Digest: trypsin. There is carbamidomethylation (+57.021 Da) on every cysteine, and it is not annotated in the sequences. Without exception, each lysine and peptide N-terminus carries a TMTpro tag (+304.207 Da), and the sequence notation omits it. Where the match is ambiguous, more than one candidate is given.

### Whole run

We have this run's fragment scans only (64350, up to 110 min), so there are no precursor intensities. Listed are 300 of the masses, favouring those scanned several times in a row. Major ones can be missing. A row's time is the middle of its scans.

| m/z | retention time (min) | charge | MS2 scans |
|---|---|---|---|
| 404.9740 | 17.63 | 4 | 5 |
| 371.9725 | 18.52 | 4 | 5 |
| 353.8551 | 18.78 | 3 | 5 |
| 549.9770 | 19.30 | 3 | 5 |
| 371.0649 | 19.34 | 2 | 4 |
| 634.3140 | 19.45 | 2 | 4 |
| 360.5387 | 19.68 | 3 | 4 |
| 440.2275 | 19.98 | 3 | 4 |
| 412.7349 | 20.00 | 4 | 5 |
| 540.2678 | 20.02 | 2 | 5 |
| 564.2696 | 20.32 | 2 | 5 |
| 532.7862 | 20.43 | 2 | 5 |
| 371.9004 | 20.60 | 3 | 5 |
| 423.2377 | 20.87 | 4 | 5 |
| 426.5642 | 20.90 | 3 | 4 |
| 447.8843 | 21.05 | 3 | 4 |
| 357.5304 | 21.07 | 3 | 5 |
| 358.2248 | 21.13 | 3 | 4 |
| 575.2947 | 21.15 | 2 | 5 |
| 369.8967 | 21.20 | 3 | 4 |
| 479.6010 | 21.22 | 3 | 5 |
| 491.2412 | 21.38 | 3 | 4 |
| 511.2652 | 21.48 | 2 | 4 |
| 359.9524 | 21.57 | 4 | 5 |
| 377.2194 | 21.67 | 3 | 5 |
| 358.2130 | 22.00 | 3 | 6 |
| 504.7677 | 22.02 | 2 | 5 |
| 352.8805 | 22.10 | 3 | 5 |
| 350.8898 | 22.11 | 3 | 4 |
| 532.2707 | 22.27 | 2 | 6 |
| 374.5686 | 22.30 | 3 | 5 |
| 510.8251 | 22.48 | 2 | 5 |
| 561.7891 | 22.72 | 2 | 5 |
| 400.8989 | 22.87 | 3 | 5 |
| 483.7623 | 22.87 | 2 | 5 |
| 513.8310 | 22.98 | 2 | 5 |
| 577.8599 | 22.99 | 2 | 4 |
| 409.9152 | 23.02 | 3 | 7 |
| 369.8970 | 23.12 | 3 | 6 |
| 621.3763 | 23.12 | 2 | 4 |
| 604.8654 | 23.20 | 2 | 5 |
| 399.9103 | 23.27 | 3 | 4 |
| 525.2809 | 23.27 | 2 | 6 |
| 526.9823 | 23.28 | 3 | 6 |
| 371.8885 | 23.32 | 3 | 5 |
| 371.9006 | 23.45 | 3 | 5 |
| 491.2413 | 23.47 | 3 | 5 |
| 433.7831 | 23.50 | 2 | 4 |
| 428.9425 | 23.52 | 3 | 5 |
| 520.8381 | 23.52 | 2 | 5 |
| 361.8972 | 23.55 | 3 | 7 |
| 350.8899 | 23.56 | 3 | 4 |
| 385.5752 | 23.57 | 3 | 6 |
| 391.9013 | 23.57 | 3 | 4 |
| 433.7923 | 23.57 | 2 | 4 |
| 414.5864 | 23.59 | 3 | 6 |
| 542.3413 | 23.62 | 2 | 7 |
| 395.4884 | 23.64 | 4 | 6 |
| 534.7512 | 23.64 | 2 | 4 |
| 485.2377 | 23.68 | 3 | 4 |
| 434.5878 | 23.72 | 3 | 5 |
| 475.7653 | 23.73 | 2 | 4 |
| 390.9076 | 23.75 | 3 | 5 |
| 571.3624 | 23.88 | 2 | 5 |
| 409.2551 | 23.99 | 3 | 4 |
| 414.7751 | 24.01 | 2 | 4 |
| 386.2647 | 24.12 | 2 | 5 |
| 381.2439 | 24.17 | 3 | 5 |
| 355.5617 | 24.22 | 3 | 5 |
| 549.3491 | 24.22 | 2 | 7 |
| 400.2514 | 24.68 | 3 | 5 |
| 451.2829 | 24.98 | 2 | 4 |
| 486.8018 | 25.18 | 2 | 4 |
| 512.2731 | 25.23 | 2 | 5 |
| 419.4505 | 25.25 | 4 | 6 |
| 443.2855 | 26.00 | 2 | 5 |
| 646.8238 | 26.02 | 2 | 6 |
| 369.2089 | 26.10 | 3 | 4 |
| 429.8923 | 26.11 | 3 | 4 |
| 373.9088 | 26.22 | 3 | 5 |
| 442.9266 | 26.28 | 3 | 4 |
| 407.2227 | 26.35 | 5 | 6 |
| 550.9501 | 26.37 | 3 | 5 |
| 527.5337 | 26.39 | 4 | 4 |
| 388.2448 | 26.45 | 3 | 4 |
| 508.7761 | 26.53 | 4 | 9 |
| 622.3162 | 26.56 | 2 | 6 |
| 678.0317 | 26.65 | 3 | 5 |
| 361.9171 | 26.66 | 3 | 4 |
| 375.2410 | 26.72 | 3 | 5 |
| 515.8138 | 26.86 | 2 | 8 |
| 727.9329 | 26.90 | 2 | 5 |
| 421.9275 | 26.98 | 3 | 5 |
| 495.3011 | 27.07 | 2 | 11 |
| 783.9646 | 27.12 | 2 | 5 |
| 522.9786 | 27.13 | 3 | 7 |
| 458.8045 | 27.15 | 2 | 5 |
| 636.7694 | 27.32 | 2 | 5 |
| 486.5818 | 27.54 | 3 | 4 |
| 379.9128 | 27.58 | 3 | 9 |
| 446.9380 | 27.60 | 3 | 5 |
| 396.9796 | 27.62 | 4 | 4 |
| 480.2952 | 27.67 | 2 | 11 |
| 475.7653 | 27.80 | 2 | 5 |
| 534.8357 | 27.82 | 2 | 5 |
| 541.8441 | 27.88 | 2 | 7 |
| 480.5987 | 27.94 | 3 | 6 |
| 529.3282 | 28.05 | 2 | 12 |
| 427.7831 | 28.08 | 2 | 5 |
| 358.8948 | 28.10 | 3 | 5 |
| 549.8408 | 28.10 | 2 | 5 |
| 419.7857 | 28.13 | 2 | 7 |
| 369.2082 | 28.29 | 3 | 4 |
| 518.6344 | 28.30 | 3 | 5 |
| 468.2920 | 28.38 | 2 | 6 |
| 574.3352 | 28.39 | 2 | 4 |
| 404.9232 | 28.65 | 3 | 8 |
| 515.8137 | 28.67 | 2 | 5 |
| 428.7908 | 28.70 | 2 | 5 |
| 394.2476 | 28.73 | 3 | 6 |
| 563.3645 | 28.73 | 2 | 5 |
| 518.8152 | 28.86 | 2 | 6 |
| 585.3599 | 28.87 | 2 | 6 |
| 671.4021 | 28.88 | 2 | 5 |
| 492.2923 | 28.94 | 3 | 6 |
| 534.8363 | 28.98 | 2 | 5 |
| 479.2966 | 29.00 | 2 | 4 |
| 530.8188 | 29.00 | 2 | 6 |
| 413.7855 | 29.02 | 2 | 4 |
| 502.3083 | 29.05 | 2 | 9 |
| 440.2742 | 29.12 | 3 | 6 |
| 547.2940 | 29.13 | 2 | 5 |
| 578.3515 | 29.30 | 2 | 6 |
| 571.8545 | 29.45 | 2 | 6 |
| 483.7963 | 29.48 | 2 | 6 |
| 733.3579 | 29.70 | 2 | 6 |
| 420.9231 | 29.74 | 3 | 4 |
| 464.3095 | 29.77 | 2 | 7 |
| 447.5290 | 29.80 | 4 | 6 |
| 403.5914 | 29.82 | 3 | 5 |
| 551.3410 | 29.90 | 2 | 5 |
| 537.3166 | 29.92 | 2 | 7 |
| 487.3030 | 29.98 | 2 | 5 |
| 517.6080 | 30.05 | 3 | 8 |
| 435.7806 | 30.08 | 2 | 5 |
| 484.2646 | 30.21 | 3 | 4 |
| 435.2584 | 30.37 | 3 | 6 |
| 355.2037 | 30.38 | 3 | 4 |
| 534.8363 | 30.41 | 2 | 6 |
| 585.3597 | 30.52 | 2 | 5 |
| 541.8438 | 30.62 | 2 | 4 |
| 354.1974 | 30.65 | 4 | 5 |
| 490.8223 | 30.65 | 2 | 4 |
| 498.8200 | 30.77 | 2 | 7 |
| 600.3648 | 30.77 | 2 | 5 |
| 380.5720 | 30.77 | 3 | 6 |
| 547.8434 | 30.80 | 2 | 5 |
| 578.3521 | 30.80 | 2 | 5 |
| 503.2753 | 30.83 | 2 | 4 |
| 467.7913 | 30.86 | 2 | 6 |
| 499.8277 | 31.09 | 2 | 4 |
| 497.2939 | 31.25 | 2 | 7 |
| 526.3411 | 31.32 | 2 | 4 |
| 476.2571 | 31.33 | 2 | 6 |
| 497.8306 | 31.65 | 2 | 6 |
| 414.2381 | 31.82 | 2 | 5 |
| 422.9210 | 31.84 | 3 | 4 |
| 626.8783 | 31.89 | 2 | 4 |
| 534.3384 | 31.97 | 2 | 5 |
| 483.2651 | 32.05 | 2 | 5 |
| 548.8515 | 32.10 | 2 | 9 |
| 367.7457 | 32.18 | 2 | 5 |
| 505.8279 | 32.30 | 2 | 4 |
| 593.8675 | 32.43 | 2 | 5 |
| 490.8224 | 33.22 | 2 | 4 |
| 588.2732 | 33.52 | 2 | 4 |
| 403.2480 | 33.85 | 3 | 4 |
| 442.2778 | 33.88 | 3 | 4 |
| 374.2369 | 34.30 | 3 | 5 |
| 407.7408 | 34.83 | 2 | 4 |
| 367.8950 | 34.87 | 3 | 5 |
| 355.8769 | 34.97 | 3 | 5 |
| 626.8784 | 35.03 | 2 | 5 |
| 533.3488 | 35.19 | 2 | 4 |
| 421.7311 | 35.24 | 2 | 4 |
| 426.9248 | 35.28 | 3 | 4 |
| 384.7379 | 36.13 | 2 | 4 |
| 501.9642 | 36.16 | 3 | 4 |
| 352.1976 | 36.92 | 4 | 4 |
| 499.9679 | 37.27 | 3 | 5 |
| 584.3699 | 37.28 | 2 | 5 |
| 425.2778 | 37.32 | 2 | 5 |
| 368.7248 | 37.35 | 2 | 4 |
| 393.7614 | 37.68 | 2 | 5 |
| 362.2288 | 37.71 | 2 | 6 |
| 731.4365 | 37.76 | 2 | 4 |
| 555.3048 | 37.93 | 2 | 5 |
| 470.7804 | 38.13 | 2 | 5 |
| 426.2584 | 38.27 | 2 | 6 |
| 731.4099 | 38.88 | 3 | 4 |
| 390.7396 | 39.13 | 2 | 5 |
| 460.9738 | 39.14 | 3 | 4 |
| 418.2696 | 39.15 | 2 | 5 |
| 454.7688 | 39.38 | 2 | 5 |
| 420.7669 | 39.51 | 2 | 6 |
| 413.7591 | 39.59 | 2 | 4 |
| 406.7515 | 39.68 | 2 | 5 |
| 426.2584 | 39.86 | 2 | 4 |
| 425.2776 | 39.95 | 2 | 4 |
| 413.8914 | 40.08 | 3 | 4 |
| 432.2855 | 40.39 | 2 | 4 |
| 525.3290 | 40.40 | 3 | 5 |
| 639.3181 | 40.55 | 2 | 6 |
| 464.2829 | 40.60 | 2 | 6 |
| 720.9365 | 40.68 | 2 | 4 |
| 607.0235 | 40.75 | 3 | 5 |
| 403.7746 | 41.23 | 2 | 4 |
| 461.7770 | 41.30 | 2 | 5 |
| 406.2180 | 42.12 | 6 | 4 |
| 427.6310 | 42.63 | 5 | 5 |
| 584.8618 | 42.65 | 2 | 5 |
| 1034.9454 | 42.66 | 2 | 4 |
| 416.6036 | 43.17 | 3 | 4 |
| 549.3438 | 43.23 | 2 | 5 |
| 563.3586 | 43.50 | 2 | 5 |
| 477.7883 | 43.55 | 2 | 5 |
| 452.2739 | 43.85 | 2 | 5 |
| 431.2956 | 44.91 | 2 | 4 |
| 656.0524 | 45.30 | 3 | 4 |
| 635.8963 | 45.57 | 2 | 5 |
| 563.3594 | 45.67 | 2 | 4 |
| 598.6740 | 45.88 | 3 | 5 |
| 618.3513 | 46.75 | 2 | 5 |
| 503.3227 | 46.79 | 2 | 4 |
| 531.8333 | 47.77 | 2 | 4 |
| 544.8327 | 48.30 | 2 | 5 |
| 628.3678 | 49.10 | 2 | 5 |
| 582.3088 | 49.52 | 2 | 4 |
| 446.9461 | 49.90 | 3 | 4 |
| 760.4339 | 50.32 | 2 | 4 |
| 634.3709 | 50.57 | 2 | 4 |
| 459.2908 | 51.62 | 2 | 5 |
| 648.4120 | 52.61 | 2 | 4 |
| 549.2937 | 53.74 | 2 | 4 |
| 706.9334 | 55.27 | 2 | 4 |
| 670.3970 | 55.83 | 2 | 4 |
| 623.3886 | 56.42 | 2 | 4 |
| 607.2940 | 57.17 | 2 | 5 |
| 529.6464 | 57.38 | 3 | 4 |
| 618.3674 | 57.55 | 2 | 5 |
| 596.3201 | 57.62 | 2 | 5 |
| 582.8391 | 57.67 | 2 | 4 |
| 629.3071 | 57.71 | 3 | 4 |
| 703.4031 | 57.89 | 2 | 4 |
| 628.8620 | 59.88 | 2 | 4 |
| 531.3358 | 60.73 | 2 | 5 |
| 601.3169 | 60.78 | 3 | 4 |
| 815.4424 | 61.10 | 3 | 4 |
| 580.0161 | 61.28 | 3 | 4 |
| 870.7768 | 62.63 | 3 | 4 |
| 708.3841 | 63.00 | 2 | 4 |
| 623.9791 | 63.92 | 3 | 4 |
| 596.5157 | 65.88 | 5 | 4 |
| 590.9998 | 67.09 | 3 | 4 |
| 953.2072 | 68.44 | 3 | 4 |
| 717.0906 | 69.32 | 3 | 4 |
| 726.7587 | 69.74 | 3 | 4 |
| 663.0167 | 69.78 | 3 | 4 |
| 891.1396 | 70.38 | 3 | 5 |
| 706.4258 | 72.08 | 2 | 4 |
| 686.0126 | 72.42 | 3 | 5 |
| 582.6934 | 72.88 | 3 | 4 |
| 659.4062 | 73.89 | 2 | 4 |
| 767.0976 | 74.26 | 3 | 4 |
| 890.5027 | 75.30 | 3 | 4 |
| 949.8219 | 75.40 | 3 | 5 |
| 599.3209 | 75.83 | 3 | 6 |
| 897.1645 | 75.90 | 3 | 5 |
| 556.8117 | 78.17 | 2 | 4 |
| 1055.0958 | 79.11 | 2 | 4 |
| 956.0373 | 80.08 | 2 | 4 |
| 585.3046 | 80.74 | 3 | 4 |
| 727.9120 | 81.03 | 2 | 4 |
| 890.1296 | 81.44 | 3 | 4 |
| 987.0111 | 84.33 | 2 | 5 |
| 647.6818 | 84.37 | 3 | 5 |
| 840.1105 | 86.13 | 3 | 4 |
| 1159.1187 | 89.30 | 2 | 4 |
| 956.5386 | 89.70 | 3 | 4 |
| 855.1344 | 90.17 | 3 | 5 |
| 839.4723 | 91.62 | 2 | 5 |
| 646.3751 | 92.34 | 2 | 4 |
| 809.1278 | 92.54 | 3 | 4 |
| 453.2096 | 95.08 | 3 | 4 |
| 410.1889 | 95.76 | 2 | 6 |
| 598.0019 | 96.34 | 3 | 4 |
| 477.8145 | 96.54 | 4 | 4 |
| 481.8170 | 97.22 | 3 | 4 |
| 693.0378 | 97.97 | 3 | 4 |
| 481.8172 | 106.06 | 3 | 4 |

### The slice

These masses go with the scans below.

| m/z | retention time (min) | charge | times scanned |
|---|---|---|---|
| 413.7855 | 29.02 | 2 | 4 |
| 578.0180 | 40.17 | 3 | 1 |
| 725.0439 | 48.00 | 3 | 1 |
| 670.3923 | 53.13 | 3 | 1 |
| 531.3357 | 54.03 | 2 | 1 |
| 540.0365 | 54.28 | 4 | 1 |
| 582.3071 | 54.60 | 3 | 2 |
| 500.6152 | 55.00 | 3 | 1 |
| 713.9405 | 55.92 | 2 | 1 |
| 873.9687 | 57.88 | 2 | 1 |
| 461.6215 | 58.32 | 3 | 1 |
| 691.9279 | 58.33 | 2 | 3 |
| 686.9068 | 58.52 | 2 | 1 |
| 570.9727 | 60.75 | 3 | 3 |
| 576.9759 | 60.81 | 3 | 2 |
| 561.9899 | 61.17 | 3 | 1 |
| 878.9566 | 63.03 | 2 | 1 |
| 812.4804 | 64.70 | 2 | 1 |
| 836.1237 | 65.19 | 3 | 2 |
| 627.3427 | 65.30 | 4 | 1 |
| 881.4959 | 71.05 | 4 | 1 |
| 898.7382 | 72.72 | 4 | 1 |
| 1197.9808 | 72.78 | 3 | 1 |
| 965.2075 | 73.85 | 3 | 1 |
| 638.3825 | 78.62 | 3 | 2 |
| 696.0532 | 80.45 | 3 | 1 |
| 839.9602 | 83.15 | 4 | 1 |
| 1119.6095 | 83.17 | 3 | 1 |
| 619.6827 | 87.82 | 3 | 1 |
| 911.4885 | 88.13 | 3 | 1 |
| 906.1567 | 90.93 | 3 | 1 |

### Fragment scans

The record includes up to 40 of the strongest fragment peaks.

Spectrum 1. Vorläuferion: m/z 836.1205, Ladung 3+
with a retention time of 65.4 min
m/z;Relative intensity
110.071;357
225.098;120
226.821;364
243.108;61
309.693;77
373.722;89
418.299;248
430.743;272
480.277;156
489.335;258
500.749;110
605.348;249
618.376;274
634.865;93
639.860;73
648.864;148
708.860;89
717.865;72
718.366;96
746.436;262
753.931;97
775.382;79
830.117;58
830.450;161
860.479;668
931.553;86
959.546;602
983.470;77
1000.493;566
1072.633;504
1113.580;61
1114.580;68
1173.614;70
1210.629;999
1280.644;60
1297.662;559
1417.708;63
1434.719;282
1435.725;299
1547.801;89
Proposed peptide: IAEQNVIHSPLPQGQQWTR
Conf.: 99%
Ion assignments: y5+ = 718.366, y6+ +G = 775.382, y8+ +PQ = 1000.493, y8++ = 500.749, y9+ +L = 1113.580, y10+ +P = 1210.629, y11+ +S = 1297.662, y12+ +H = 1434.719, y12++ = 717.865, y13+ +I = 1547.801, b1+ +I = 418.299, b2+ +A = 489.335, b3+ +E = 618.376, b4+ +Q = 746.436, b5+ +N = 860.479, b6+ +V = 959.546, b7+ +I = 1072.633, b8++ +H = 605.348, b9++ +S = 648.864, b11++ +PL = 753.931, y8-NH3+ = 983.470, y11-NH3+ = 1280.644, y12-H2O++ = 708.860, b9-H2O++ = 639.860, a6+ = 931.553, prec-H2O+++ = 830.117, prec-NH3+++ = 830.450, internal-HS = 225.098, internal-QN = 243.108, Imm-H = 110.071, y9+ M+1 = 1114.580, y12+ M+1 = 1435.725

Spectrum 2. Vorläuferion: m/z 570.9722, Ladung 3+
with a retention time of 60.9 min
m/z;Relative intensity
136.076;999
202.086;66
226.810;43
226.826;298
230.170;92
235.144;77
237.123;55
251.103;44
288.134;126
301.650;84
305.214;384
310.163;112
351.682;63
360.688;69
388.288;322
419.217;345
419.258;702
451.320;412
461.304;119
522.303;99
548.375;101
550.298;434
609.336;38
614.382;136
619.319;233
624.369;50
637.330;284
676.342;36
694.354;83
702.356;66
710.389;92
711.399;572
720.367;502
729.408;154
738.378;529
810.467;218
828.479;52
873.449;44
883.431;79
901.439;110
Proposed peptide: no reliable match

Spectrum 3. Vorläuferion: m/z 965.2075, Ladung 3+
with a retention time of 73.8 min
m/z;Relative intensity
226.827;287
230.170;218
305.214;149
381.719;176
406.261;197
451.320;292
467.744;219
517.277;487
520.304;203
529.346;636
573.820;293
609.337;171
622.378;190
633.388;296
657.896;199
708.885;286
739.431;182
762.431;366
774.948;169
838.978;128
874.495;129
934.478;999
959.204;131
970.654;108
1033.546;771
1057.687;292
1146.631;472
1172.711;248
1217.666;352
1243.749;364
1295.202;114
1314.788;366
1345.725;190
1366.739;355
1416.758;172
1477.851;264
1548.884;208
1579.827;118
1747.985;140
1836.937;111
Proposed peptide: TNLEGDVLAQAYAADSSKK
Conf.: 99%
Ion assignments: y1+ +K = 451.320, y3+ +SK = 970.654, y4+ +S = 1057.687, y4++ = 529.346, y5+ +D = 1172.711, y6+ +A = 1243.749, y6++ = 622.378, y7+ +A = 1314.788, y7++ = 657.896, y8+ +Y = 1477.851, y8++ = 739.431, y9+ +A = 1548.884, y9++ = 774.948, y10++ +Q = 838.978, y11+ +A = 1747.985, y11++ = 874.495, b1+ +T = 406.261, b2+ +N = 520.304, b3+ +L = 633.388, b4+ +E = 762.431, b6+ +GD = 934.478, b7+ +V = 1033.546, b8+ +L = 1146.631, b9+ +A = 1217.666, b10+ +Q = 1345.725, b11+ +A = 1416.758, b12+ +Y = 1579.827, b15+ +AAD = 1836.937, prec-H2O+++ = 959.204, cleaved tag = 305.214

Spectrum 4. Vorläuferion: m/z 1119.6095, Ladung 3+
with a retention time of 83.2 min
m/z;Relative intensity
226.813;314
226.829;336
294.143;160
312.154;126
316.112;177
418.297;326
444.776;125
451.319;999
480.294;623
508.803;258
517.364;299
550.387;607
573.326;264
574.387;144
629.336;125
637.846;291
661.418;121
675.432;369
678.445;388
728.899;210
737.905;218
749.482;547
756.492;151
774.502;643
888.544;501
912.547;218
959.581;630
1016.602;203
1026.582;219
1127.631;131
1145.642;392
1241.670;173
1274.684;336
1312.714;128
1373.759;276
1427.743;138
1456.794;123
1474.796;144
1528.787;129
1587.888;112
Proposed peptide: LVGTVNAGEEVTLLQTDANTNYAQVK
Conf.: 99%
Ion assignments: y1+ +K = 451.319, y2+ +V = 550.387, y3+ +Q = 678.445, y4+ +A = 749.482, y5+ +Y = 912.547, y6+ +N = 1026.582, y7+ +T = 1127.631, y8+ +N = 1241.670, y9+ +A = 1312.714, y10+ +D = 1427.743, y11+ +T = 1528.787, b1+ +L = 418.297, b2+ +V = 517.364, b3+ +G = 574.387, b4+ +T = 675.432, b5+ +V = 774.502, b6+ +N = 888.544, b7+ +A = 959.581, b8+ +G = 1016.602, b9+ +E = 1145.642, b10+ +E = 1274.684, b11+ +V = 1373.759, b12+ +T = 1474.796, b13+ +L = 1587.888, y3-NH3+ = 661.418, b5-H2O+ = 756.492, b12-H2O+ = 1456.794, internal-GEE = 316.112

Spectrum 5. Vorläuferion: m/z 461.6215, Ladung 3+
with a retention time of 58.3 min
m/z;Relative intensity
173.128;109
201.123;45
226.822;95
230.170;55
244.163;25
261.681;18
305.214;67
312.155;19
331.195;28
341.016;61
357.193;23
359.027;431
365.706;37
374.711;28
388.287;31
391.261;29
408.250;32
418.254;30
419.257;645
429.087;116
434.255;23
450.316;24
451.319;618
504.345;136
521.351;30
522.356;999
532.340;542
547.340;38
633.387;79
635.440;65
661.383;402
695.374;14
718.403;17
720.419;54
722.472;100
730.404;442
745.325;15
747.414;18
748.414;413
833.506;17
Proposed peptide: NLESIAK
Conf.: 99%
Ion assignments: y1+ +K = 451.319, y2+ +A = 522.356, y2++ = 261.681, y3+ +I = 635.440, y4+ +S = 722.472, b1+ +N = 419.257, b2+ +L = 532.340, b3+ +E = 661.383, b4+ +S = 748.414, y5-H2O+ = 833.506, b4-H2O+ = 730.404, a1+ = 391.261, a2+ = 504.345, a3+ = 633.387, a4+ = 720.419, internal-SI-CO = 173.128, internal-SI = 201.123, cleaved tag = 305.214

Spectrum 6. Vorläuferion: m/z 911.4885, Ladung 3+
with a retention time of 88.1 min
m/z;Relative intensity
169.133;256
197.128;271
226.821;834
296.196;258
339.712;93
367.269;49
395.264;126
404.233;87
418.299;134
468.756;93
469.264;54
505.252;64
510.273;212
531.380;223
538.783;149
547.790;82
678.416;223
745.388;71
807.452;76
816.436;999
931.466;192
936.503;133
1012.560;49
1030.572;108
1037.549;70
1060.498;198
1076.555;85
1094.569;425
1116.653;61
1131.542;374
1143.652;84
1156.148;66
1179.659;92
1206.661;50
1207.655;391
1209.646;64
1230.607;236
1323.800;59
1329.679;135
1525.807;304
Proposed peptide: LLM[Oxidation]EETGIPVVVAEDPLTCVAR
Conf.: 99%
Ion assignments: y4+ = 505.252, y7+ +PLT = 816.436, y8+ +D = 931.466, y9+ +E = 1060.498, y10+ +A = 1131.542, y11+ +V = 1230.607, y12+ +V = 1329.679, y14+ +PV = 1525.807, b1+ +L = 418.299, b2+ +L = 531.380, b3+ +M[Oxidation] = 678.416, b4+ +E = 807.452, b5+ +E = 936.503, b6+ +T = 1037.549, b7+ +G = 1094.569, b8+ +I = 1207.655, b7-CH4SO+ = 1030.572, b7-H2O+ = 1076.555, b8-CH4SO+ = 1143.652, a8+ = 1179.659, internal-PV-CO = 169.133, internal-PV = 197.128, internal-PVV = 296.196, internal-PVVV = 395.264

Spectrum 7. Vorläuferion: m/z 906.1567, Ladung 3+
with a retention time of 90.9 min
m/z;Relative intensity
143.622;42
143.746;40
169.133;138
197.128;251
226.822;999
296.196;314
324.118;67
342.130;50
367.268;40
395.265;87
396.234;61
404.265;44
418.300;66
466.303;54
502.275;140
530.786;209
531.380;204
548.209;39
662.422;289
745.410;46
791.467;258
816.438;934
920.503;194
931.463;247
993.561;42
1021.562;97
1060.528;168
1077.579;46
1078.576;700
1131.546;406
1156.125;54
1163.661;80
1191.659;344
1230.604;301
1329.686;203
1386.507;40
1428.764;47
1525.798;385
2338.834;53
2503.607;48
Relative to scan 6, the neutral mass is about 16.00 Da lighter. Recurring here: scan 6's b1+, b2+, y7+, y8+, y10+, y11+, y12+ and y14+. Shifted by that mass: that scan's b3+ to 662.422, b4+ to 791.467, b5+ to 920.503, b6+ to 1021.562, b7+ to 1078.576.
Proposed peptide: LLMEETGIPVVVAEDPLTCVAR
Conf.: 99%
Ion assignments: y7+ = 816.438, y8+ +D = 931.463, y9+ +E = 1060.528, y10+ +A = 1131.546, y11+ +V = 1230.604, y12+ +V = 1329.686, y13+ +V = 1428.764, y14+ +P = 1525.798, b1+ +L = 418.300, b2+ +L = 531.380, b3+ +M = 662.422, b4+ +E = 791.467, b5+ +E = 920.503, b6+ +T = 1021.562, b7+ +G = 1078.576, b8+ +I = 1191.659, a6+ = 993.561, a8+ = 1163.661, internal-PV-CO = 169.133, internal-PV = 197.128, internal-PVV = 296.196, internal-EDP-H2O = 324.118, internal-EDP = 342.130, internal-PVVV = 395.265, internal-PVVVA = 466.303

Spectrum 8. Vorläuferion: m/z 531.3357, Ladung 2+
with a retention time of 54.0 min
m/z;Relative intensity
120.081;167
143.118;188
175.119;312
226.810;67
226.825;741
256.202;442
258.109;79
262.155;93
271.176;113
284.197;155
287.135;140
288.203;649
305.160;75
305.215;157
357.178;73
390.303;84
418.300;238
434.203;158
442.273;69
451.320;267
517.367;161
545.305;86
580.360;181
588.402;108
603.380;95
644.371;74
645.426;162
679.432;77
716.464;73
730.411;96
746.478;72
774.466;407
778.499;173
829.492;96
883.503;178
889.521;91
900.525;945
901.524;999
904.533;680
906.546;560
Proposed peptide: LVAGEIR
Conf.: 98%
Ion assignments: y1+ +R = 175.119, y2+ +I = 288.203, y5+ +AGE = 545.305, y6+ +V = 644.371, b1+ +L = 418.300, b2+ +V = 517.367, b3+ +A = 588.402, b4+ +G = 645.426, b5+ +E = 774.466, y2-NH3+ = 271.176, a1+ = 390.303, internal-AGE = 258.109, internal-VAGE = 357.178, cleaved tag = 305.215

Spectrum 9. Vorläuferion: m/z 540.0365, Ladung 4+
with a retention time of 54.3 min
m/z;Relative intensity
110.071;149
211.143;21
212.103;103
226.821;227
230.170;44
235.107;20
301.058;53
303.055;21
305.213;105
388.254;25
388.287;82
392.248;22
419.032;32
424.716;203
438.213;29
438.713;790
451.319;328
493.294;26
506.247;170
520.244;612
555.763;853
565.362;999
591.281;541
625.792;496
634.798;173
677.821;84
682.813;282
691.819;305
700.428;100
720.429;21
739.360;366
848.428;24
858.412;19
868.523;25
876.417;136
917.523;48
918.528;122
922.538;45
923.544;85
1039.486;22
Proposed peptide: STMDHYAASNPLNK
Conf.: 99%
Ion assignments: y1+ +K = 451.319, y2+ +N = 565.362, y4++ +PL = 388.254, b1+ +S = 392.248, b2+ +T = 493.294, b4+ +MD = 739.360, b5+ +H = 876.417, b5++ = 438.713, b6+ +Y = 1039.486, b6++ = 520.244, b7++ +A = 555.763, b8++ +A = 591.281, b9++ +S = 634.798, b10++ +N = 691.819, b5-H2O+ = 858.412, b9-H2O++ = 625.792, b10-H2O++ = 682.813, a5+ = 848.428, internal-PL = 211.143, internal-NP = 212.103, internal-YA = 235.107, Imm-H = 110.071, cleaved tag = 305.213

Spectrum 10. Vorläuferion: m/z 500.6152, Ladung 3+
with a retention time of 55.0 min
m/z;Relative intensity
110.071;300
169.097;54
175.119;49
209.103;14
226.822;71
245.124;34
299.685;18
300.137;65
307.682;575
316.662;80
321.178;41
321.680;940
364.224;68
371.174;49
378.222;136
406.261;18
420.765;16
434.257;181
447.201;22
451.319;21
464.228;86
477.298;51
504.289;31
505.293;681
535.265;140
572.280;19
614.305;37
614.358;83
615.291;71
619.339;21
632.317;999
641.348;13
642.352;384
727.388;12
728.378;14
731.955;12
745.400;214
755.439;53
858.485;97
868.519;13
Proposed peptide: EAHLLPAMASR
Conf.: 99%
Ion assignments: y1+ +R = 175.119, y4+ +MAS = 464.228, y5+ +A = 535.265, y6+ +P = 632.317, y6++ = 316.662, y7+ +L = 745.400, y8+ +L = 858.485, b1+ +E = 434.257, b2+ +A = 505.293, b3+ +H = 642.352, b3++ = 321.680, b4+ +L = 755.439, b4++ = 378.222, b5+ +L = 868.519, y2-NH3+ = 245.124, y4-NH3+ = 447.201, y6-H2O+ = 614.305, y6-NH3+ = 615.291, y7-H2O+ = 727.388, y7-NH3+ = 728.378, a1+ = 406.261, a2+ = 477.298, a3+ = 614.358, internal-PA = 169.097, internal-AH = 209.103, internal-PAM = 300.137, internal-PAMA = 371.174, Imm-H = 110.071

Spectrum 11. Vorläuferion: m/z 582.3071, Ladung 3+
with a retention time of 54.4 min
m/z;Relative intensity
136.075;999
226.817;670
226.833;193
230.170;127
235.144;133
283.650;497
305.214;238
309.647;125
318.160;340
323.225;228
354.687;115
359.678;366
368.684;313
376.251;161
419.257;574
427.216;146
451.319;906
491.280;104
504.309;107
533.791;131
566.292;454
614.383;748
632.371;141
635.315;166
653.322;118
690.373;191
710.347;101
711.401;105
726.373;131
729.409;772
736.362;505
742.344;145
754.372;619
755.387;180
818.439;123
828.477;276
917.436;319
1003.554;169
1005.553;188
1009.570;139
Proposed peptide: NM[Oxidation]STYVDYK
Conf.: 99%
Ion assignments: y1+ +K = 451.319, y2+ +Y = 614.383, y3+ +D = 729.409, y4+ +V = 828.477, b1+ +N = 419.257, b2+ +M[Oxidation] = 566.292, b3+ +S = 653.322, b4+ +T = 754.372, b5+ +Y = 917.436, y3-H2O+ = 711.401, b3-H2O+ = 635.315, b4-CH4SO+ = 690.373, b4-H2O+ = 736.362, a4+ = 726.373, Imm-Y = 136.075, cleaved tag = 305.214

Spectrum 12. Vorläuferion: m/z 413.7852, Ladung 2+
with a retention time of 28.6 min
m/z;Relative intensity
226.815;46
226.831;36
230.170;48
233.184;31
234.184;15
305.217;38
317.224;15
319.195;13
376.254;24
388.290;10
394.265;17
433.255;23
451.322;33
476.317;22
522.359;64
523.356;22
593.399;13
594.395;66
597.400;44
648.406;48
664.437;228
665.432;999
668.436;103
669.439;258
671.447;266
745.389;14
Proposed peptide: unknown

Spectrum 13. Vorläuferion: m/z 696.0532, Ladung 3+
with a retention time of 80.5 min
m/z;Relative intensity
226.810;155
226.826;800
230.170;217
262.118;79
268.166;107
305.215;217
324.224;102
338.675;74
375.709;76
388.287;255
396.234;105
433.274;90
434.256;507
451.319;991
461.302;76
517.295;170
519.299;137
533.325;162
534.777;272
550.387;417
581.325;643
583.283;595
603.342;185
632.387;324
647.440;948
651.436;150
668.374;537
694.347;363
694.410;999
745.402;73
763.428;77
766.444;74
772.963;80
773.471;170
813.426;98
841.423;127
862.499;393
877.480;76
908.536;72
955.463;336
Proposed peptide: GATCFNLEELPVK
Conf.: 99%
Ion assignments: y1+ +K = 451.319, y2+ +V = 550.387, y3+ +P = 647.440, y3++ = 324.224, b2+ +GA = 433.274, b4+ +TC = 694.347, b5+ +F = 841.423, b6+ +N = 955.463, a5+ = 813.426, cleaved tag = 305.215

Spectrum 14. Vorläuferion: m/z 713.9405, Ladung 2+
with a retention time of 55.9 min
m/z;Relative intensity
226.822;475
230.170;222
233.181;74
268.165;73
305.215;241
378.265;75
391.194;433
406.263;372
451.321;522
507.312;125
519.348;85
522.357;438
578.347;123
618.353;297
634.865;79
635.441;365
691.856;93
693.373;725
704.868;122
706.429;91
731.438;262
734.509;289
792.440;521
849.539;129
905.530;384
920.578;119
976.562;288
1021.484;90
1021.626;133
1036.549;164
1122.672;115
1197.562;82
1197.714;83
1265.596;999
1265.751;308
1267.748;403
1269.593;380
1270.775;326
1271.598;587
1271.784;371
Proposed peptide: TTADVLAK
Conf.: 99%
Ion assignments: y1+ +K = 451.321, y2+ +A = 522.357, y3+ +L = 635.441, y4+ +V = 734.509, y5+ +D = 849.539, y6+ +A = 920.578, y7+ +T = 1021.626, b1+ +T = 406.263, b2+ +T = 507.312, b3+ +A = 578.347, b4+ +D = 693.373, b5+ +V = 792.440, b6+ +L = 905.530, b7+ +A = 976.562, a1+ = 378.265, cleaved tag = 305.215

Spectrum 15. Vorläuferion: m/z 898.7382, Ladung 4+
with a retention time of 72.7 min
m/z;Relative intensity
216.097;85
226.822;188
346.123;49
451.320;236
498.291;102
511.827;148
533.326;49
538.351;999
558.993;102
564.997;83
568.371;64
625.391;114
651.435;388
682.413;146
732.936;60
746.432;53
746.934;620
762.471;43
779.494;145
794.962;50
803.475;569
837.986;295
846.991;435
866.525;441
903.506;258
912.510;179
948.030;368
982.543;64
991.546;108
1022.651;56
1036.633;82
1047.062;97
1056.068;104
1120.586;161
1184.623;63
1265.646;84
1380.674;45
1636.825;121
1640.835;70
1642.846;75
Proposed peptide: KVADLNNEISMASEEQSTGISQISK
Conf.: 99%
Ion assignments: y1+ +K = 451.320, y2+ +S = 538.351, y3+ +I = 651.435, y4+ +Q = 779.494, y5+ +S = 866.525, y7+ +GI = 1036.633, b4+ = 1022.651, b4++ = 511.827, b5++ +L = 568.371, b6++ +N = 625.391, b7++ +N = 682.413, b8++ +E = 746.934, b9++ +I = 803.475, b10++ +S = 846.991, b11++ +M = 912.510, b12++ +A = 948.030, b13++ +S = 991.546, b14++ +E = 1056.068, b15++ +E = 1120.586, b16++ +Q = 1184.623, y4-NH3+ = 762.471, b9-NH3++ = 794.962, b10-H2O++ = 837.986, b11-H2O++ = 903.506, b13-H2O++ = 982.543, b14-H2O++ = 1047.062, internal-QS = 216.097, internal-SEE = 346.123

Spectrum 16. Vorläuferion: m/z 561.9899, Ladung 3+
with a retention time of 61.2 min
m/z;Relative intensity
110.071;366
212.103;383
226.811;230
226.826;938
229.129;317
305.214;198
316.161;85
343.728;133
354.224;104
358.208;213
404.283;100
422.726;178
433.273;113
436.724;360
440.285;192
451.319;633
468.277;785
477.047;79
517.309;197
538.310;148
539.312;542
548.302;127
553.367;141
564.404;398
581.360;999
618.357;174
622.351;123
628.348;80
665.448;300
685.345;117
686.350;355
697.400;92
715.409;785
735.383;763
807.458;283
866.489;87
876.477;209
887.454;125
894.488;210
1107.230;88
Proposed peptide: VDTDHFTLK
Conf.: 90%
Ion assignments: y1+ +K = 451.319, y2+ +L = 564.404, y3+ +T = 665.448, b1+ +V = 404.283, b4+ +DTD = 735.383, b5++ +H = 436.724, Imm-H = 110.071, cleaved tag = 305.214
Probable co-eluting peptide: YAM[Oxidation]IGDPTGALTR, charge 3, m/z 562.63; its peaks: y5+ = 517.309, b2+ = 539.312, y6+ = 618.357, b3+ = 686.350, y7+ = 715.409, y9+ = 887.454

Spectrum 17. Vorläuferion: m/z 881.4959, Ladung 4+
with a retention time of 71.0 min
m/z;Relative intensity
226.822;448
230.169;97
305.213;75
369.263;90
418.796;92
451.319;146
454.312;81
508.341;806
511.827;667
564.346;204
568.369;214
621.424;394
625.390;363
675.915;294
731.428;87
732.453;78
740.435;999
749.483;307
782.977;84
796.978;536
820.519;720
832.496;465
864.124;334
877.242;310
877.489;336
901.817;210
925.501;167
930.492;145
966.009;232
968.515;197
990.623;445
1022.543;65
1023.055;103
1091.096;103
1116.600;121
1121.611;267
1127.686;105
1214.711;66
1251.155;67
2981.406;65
Proposed peptide: KVADLNTEIATASEEQSHGIAQIGK
Conf.: 99%
Ion assignments: y1+ +K = 451.319, y2+ +G = 508.341, y3+ +I = 621.424, y4+ +Q = 749.483, y5+ +A = 820.519, y7+ +GI = 990.623, y8+ +H = 1127.686, y8++ = 564.346, y9+ +S = 1214.711, y15++ = 930.492, y16++ +A = 966.009, y17++ +I = 1022.543, y21++ = 1251.155, b1++ +K = 369.263, b2++ +V = 418.796, b3++ +A = 454.312, b4++ +D = 511.827, b5++ +L = 568.369, b6++ +N = 625.390, b7++ +T = 675.915, b8++ +E = 740.435, b9++ +I = 796.978, b10++ +A = 832.496, b15++ = 1091.096, b19+++ = 864.124, b20+++ +I = 901.817, b21+++ +A = 925.501, y4-NH3+ = 732.453, b8-H2O++ = 731.428, prec-NH3++++ = 877.242, cleaved tag = 305.213, prec-NH3++++ M+1 = 877.489

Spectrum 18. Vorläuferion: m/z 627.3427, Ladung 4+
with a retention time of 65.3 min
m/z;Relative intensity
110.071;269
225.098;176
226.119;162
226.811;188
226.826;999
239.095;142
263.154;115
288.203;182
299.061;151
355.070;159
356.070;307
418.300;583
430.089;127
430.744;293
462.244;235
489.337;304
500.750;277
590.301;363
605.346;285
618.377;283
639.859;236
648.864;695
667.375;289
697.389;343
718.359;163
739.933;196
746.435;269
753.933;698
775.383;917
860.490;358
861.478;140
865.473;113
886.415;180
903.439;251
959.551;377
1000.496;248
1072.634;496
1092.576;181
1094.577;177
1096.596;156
The same neutral mass as scan 1, at another charge and at about the same time. The peaks in common include scan 1's b7+, b8++, b9++, b11++, y5+, y6+, y8+ and y8++.
Proposed peptide: IAEQNVIHSPLPQGQQWTR
Conf.: 99%
Ion assignments: y3+ +WTR = 462.244, y4+ +Q = 590.301, y5+ +Q = 718.359, y6+ +G = 775.383, y7+ +Q = 903.439, y8+ +P = 1000.496, y8++ = 500.750, b1+ +I = 418.300, b2+ +A = 489.337, b3+ +E = 618.377, b4+ +Q = 746.435, b5+ +N = 860.490, b6+ +V = 959.551, b7+ +I = 1072.634, b8++ +H = 605.346, b9++ +S = 648.864, b10++ +P = 697.389, b11++ +L = 753.933, y7-NH3+ = 886.415, b9-H2O++ = 639.859, internal-HS = 225.098, internal-PQ = 226.119, Imm-H = 110.071

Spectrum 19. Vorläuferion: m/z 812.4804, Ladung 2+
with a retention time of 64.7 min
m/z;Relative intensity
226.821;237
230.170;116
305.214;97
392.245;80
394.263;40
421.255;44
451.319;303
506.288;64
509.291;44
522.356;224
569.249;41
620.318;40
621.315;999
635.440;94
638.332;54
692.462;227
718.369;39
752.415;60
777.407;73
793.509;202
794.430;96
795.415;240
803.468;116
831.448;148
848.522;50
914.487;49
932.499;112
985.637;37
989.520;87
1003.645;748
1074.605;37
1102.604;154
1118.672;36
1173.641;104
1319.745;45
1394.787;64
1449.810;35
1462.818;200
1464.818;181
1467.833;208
Proposed peptide: SNDPLTGLAK
Conf.: 99%
Ion assignments: y1+ +K = 451.319, y2+ +A = 522.356, y3+ +L = 635.440, y4+ +G = 692.462, y5+ +T = 793.509, y7+ +PL = 1003.645, y8+ +D = 1118.672, b1+ +S = 392.245, b2+ +N = 506.288, b3+ +D = 621.315, b4+ +P = 718.369, b5+ +L = 831.448, b6+ +T = 932.499, b7+ +G = 989.520, b8+ +L = 1102.604, b9+ +A = 1173.641, y7-H2O+ = 985.637, b6-H2O+ = 914.487, a8+ = 1074.605, prec-H2O++ = 803.468, cleaved tag = 305.214

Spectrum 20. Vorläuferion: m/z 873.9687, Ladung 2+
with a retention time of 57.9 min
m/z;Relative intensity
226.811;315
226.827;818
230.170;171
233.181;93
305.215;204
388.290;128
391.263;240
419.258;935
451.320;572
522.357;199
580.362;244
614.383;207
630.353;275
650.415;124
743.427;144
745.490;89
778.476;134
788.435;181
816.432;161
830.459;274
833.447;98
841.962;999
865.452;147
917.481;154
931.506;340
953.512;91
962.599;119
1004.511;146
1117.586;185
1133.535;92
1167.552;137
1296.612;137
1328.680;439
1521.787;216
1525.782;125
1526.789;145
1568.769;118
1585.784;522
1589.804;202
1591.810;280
Proposed peptide: NPNWTSYEK
Conf.: 99%
Ion assignments: y1+ +K = 451.320, y2+ +E = 580.362, y3+ +Y = 743.427, y4+ +S = 830.459, y5+ +T = 931.506, y6+ +W = 1117.586, y8+ +PN = 1328.680, b1+ +N = 419.258, b3+ +PN = 630.353, b4+ +W = 816.432, b5+ +T = 917.481, b6+ +S = 1004.511, b8+ +YE = 1296.612, a1+ = 391.263, a4+ = 788.435, prec-NH3++ = 865.452, cleaved tag = 305.215

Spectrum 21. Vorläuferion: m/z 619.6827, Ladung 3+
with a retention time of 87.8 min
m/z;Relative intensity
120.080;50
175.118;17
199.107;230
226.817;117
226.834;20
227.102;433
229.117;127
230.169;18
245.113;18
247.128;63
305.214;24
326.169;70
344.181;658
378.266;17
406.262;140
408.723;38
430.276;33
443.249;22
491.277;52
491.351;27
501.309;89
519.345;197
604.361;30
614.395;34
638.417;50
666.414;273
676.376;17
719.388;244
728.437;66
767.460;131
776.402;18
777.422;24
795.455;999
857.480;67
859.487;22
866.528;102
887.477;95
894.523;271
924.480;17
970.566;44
Proposed peptide: GELDPALENLAAALR
Conf.: 99%
Ion assignments: y1+ +R = 175.118, y4+ +AAL = 430.276, y5+ +A = 501.309, y6+ +L = 614.395, y7+ +N = 728.437, y8+ +E = 857.480, y9+ +L = 970.566, b2+ +GE = 491.277, b3+ +L = 604.361, b4+ +D = 719.388, b6+ +PA = 887.477, a6+ = 859.487, cleaved tag = 305.214
Probable co-eluting peptide: TLFEVPEV, charge 2, m/z 619.35; its peaks: y2+ = 247.128, y3+ = 344.181, y4+ = 443.249, b2+ = 519.345, b3+ = 666.414, b4+ = 795.455, b5+ = 894.523

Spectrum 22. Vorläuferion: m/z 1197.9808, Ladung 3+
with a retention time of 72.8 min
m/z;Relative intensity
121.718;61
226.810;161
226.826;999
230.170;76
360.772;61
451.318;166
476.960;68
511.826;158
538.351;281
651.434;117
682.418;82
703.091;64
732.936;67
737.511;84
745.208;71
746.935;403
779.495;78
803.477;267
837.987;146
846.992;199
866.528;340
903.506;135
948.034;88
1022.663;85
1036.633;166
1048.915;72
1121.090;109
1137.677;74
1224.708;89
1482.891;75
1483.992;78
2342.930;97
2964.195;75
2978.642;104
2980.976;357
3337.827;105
Same neutral mass as scan 15, in a different charge state and at about the same time. The peaks in common include that scan's b10++, b12++, y1+, y2+, y3+, y4+, y5+ and y7+.
Proposed peptide: KVADLNNEISMASEEQSTGISQISK
Conf.: 99%
Ion assignments: y1+ +K = 451.318, y2+ +S = 538.351, y3+ +I = 651.434, y4+ +Q = 779.495, y5+ +S = 866.528, y7+ +GI = 1036.633, y8+ +T = 1137.677, y9+ +S = 1224.708, b1+ +K = 737.511, b4+ +VAD = 1022.663, b4++ = 511.826, b7++ +LNN = 682.418, b8++ +E = 746.935, b9++ +I = 803.477, b10++ +S = 846.992, b12++ +MA = 948.034, b10-H2O++ = 837.987, b11-H2O++ = 903.506

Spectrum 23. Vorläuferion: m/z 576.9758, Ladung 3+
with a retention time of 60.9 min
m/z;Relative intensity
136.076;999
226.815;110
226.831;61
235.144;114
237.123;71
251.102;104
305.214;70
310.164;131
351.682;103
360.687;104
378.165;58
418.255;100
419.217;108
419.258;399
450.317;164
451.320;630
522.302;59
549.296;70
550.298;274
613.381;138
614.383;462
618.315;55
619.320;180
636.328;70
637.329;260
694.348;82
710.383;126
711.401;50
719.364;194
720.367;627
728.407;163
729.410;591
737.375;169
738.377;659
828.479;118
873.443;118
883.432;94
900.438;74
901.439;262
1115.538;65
Relative to scan 11, this peptide measures about 15.99 Da lighter. Recurring here: scan 11's b1+, y1+, y2+, y3+ and y4+. Moved by the same mass: that scan's b2+ to 550.298, b3+ to 637.329, b4+ to 738.377, b5+ to 901.439.
Proposed peptide: NMSTYVDYK
Conf.: 99%
Ion assignments: y1+ +K = 451.320, y2+ +Y = 614.383, y3+ +D = 729.410, y4+ +V = 828.479, b1+ +N = 419.258, b2+ +M = 550.298, b3+ +S = 637.329, b4+ +T = 738.377, b5+ +Y = 901.439, b7+ +VD = 1115.538, y3-H2O+ = 711.401, b3-H2O+ = 619.320, b4-H2O+ = 720.367, b5-H2O+ = 883.432, a2+ = 522.302, a4+ = 710.383, a5+ = 873.443, internal-YVD = 378.165, Imm-Y = 136.076, cleaved tag = 305.214

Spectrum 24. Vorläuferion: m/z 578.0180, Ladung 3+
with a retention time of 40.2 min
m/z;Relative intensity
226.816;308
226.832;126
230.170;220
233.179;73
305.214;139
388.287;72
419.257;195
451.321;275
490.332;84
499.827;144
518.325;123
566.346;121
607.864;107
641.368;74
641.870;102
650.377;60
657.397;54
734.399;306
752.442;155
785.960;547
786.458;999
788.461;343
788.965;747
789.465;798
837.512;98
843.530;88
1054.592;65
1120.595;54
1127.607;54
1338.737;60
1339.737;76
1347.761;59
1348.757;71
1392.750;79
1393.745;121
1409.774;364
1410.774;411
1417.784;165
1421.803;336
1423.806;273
Proposed peptide: NVTDKDK
Conf.: 99%
Ion assignments: y1+ +K = 451.321, y2+ +D = 566.346, y3++ +K = 499.827, y5++ +TD = 607.864, y6++ +V = 657.397, b1+ +N = 419.257, b2+ +V = 518.325, b4+ +TD = 734.399, b6++ +KD = 641.368, a2+ = 490.332, cleaved tag = 305.214, b6++ M+1 = 641.870

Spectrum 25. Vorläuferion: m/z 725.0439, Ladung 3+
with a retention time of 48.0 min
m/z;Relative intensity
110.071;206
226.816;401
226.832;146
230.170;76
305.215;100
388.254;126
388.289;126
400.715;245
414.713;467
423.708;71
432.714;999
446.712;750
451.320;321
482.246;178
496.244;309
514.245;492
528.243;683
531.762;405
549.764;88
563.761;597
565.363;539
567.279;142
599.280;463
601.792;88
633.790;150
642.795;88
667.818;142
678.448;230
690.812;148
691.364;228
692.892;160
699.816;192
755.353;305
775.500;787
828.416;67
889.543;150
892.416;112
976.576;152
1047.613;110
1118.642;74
Relative to scan 9, this peptide measures about 15.99 Da heavier. Shared peaks include that scan's y1+, y2+ and y4++. Shifted by that mass, divided by the ion's charge: that scan's b4+ to 755.353, b5+ to 892.416, b5++ to 446.712, b6++ to 528.243, b7++ to 563.761.
Proposed peptide: STM[Oxidation]DHYAASNPLNK
Conf.: 99%
Ion assignments: y1+ +K = 451.320, y2+ +N = 565.363, y3+ +L = 678.448, y4+ +P = 775.500, y4++ = 388.254, y5+ +N = 889.543, y6+ +S = 976.576, y7+ +A = 1047.613, y8+ +A = 1118.642, b4+ = 755.353, b5+ +H = 892.416, b5++ = 446.712, b6++ +Y = 528.243, b7++ +A = 563.761, b8++ +A = 599.280, b9++ +S = 642.795, b10++ +N = 699.816, b5-CH4SO+ = 828.416, b9-H2O++ = 633.790, b10-H2O++ = 690.812, Imm-H = 110.071, cleaved tag = 305.215

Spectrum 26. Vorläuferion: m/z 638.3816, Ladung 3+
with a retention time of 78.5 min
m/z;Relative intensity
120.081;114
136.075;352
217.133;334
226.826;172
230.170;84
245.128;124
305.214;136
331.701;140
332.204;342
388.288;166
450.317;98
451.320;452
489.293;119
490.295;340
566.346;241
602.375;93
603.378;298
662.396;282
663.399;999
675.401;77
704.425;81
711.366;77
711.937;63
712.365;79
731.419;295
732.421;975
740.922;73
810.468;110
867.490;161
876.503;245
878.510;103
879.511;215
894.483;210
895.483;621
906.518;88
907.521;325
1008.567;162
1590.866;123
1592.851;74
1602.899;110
Proposed peptide: ADAIFIEELRK
Conf.: 90%
Ion assignments: y1+ +K = 451.320, y9++ = 711.937, b4+ = 675.401, Imm-F = 120.081, cleaved tag = 305.214
Probable co-eluting peptide: GQIEYIPFPDK, charge 3, m/z 639.03; its peaks: b2+ = 490.295, y2+ = 566.346, b3+ = 603.378, y3+ = 663.399, b4+ = 732.421, y4+ = 810.468, b5+ = 895.483, y5+ = 907.521, b6+ = 1008.567

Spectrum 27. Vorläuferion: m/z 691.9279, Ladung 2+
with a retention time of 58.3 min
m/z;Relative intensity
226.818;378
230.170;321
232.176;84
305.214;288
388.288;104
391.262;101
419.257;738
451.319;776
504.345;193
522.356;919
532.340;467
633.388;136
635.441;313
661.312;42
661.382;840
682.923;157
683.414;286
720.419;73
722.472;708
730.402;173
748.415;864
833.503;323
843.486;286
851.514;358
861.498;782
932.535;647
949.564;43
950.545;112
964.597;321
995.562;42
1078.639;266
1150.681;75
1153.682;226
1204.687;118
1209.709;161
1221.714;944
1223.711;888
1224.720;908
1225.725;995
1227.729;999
Same neutral mass as scan 5, in a different charge state and at about the same time. The peaks in common include scan 5's b1+, b2+, b3+, b4+, y1+, y2+, y3+ and y4+.
Proposed peptide: NLESIAK
Conf.: 99%
Ion assignments: y1+ +K = 451.319, y2+ +A = 522.356, y3+ +I = 635.441, y4+ +S = 722.472, y5+ +E = 851.514, y6+ +L = 964.597, b1+ +N = 419.257, b2+ +L = 532.340, b3+ +E = 661.382, b4+ +S = 748.415, b5+ +I = 861.498, b6+ +A = 932.535, y5-H2O+ = 833.503, b4-H2O+ = 730.402, b5-H2O+ = 843.486, a1+ = 391.262, a2+ = 504.345, a3+ = 633.388, a4+ = 720.419, prec-H2O++ = 682.923, prec-NH3++ = 683.414, cleaved tag = 305.214

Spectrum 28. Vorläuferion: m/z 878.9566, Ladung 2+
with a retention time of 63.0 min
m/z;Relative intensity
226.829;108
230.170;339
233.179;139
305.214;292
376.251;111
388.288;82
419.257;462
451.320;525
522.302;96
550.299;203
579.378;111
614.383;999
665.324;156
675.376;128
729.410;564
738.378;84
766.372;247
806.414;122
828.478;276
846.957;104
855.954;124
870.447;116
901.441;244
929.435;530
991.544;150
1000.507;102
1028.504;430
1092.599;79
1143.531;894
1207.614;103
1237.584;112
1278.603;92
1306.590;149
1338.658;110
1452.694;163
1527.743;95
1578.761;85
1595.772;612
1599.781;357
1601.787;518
Against scan 23, the neutral mass is about 27.99 Da heavier. Recurring here: that scan's b1+, b2+, y1+, y2+, y3+ and y4+. Moved by the same mass: scan 23's b3+ to 665.324, b4+ to 766.372, b5+ to 929.435, b7+ to 1143.531.
Proposed peptide: NMS[Formyl]TYVDYK
Conf.: 90%
Ion assignments: y1+ +K = 451.320, y2+ +Y = 614.383, y3+ +D = 729.410, y4+ +V = 828.478, y5+ +Y = 991.544, y6+ +T = 1092.599, y7+ +S[Formyl] = 1207.614, y8+ +M = 1338.658, b1+ +N = 419.257, b2+ +M = 550.299, b3+ +S[Formyl] = 665.324, b4+ +T = 766.372, b5+ +Y = 929.435, b6+ +V = 1028.504, b7+ +D = 1143.531, b8+ +Y = 1306.590, a2+ = 522.302, a4+ = 738.378, a5+ = 901.441, a6+ = 1000.507, a8+ = 1278.603, prec-NH3++ = 870.447, cleaved tag = 305.214

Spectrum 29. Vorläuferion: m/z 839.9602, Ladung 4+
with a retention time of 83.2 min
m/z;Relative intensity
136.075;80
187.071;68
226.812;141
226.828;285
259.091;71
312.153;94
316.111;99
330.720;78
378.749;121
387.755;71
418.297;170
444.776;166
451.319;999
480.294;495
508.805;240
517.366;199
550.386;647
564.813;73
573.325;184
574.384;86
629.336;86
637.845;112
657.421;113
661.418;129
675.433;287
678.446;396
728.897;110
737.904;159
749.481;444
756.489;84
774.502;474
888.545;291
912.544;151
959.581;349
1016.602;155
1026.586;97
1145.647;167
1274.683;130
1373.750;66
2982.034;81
The same neutral mass as scan 4, at another charge and at about the same time. Shared peaks include scan 4's b10+, b11+, y1+, y2+, y3+, y4+, y5+ and y6+.
Proposed peptide: LVGTVNAGEEVTLLQTDANTNYAQVK
Conf.: 99%
Ion assignments: y1+ +K = 451.319, y2+ +V = 550.386, y3+ +Q = 678.446, y4+ +A = 749.481, y5+ +Y = 912.544, y6+ +N = 1026.586, b1+ +L = 418.297, b2+ +V = 517.366, b3+ +G = 574.384, b4+ +T = 675.433, b5+ +V = 774.502, b6+ +N = 888.545, b7+ +A = 959.581, b8+ +G = 1016.602, b9+ +E = 1145.647, b10+ +E = 1274.683, b11+ +V = 1373.750, y3-NH3+ = 661.418, b4-H2O+ = 657.421, b5-H2O+ = 756.489, internal-GE = 187.071, internal-EE = 259.091, internal-GEE = 316.111, Imm-Y = 136.075

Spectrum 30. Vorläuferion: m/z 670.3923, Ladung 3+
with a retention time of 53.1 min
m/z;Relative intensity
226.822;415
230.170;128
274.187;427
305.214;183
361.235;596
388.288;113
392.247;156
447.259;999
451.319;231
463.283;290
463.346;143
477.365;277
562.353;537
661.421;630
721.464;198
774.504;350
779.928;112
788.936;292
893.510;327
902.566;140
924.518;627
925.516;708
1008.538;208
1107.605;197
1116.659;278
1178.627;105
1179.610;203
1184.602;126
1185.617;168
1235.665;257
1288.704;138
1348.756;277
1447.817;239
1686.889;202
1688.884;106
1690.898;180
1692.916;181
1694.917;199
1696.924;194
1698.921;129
Proposed peptide: SAVVIQVDGNNRK at M+1
Conf.: 80%
Ion assignments: y1+ +K = 451.319, y3+ +NR = 721.464, y3++ = 361.235, b1+ +S = 392.247, b2+ +A = 463.283, b3+ +V = 562.353, b4+ +V = 661.421, b5+ +I = 774.504, b6+ +Q = 902.566, b8+ +VD = 1116.659, cleaved tag = 305.214

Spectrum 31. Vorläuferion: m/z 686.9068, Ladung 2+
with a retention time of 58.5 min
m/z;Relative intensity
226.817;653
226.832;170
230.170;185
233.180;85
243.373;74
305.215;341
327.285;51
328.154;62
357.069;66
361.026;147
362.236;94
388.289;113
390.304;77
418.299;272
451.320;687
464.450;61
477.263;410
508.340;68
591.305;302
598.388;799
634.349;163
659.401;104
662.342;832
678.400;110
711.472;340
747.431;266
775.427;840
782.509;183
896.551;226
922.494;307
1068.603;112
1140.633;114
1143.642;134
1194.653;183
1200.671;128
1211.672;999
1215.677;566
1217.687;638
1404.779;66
Proposed peptide: GDNAIFK
Conf.: 99%
Ion assignments: y1+ +K = 451.320, y2+ +F = 598.388, y3+ +I = 711.472, y4+ +A = 782.509, y5+ +N = 896.551, b1+ +G = 362.236, b2+ +D = 477.263, b3+ +N = 591.305, b4+ +A = 662.342, b5+ +I = 775.427, b6+ +F = 922.494, a4+ = 634.349, a5+ = 747.431, prec-NH3++ = 678.400, cleaved tag = 305.215

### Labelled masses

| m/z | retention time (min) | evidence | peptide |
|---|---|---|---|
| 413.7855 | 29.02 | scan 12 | unknown |
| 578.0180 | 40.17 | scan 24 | NVTDKDK |
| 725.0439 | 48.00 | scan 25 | STM[Oxidation]DHYAASNPLNK |
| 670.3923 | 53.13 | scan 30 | SAVVIQVDGNNRK at M+1 (uncertain) |
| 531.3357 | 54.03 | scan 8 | LVAGEIR |
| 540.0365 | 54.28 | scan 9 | STMDHYAASNPLNK |
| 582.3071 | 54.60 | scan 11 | NM[Oxidation]STYVDYK |
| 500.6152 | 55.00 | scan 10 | EAHLLPAMASR |
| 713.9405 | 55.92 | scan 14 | TTADVLAK |
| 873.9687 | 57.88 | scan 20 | NPNWTSYEK |
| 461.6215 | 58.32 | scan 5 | NLESIAK |
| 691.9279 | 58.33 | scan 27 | NLESIAK |
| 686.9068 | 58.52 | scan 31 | GDNAIFK |
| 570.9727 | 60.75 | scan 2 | unknown |
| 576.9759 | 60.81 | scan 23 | NMSTYVDYK |
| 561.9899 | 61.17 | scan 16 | VDTDHFTLK |
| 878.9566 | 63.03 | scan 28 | NMS[Formyl]TYVDYK |
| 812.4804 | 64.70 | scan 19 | SNDPLTGLAK |
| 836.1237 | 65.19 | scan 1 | IAEQNVIHSPLPQGQQWTR |
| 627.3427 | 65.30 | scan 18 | IAEQNVIHSPLPQGQQWTR |
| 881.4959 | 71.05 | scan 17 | KVADLNTEIATASEEQSHGIAQIGK |
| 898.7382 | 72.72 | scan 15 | KVADLNNEISMASEEQSTGISQISK |
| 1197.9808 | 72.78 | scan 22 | KVADLNNEISMASEEQSTGISQISK |
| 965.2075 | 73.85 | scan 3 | TNLEGDVLAQAYAADSSKK |
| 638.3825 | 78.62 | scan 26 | ADAIFIEELRK |
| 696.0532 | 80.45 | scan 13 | GATCFNLEELPVK |
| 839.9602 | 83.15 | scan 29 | LVGTVNAGEEVTLLQTDANTNYAQVK |
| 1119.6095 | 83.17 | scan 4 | LVGTVNAGEEVTLLQTDANTNYAQVK |
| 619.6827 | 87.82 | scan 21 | GELDPALENLAAALR |
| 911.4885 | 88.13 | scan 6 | LLM[Oxidation]EETGIPVVVAEDPLTCVAR |
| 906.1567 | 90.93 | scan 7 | LLMEETGIPVVVAEDPLTCVAR |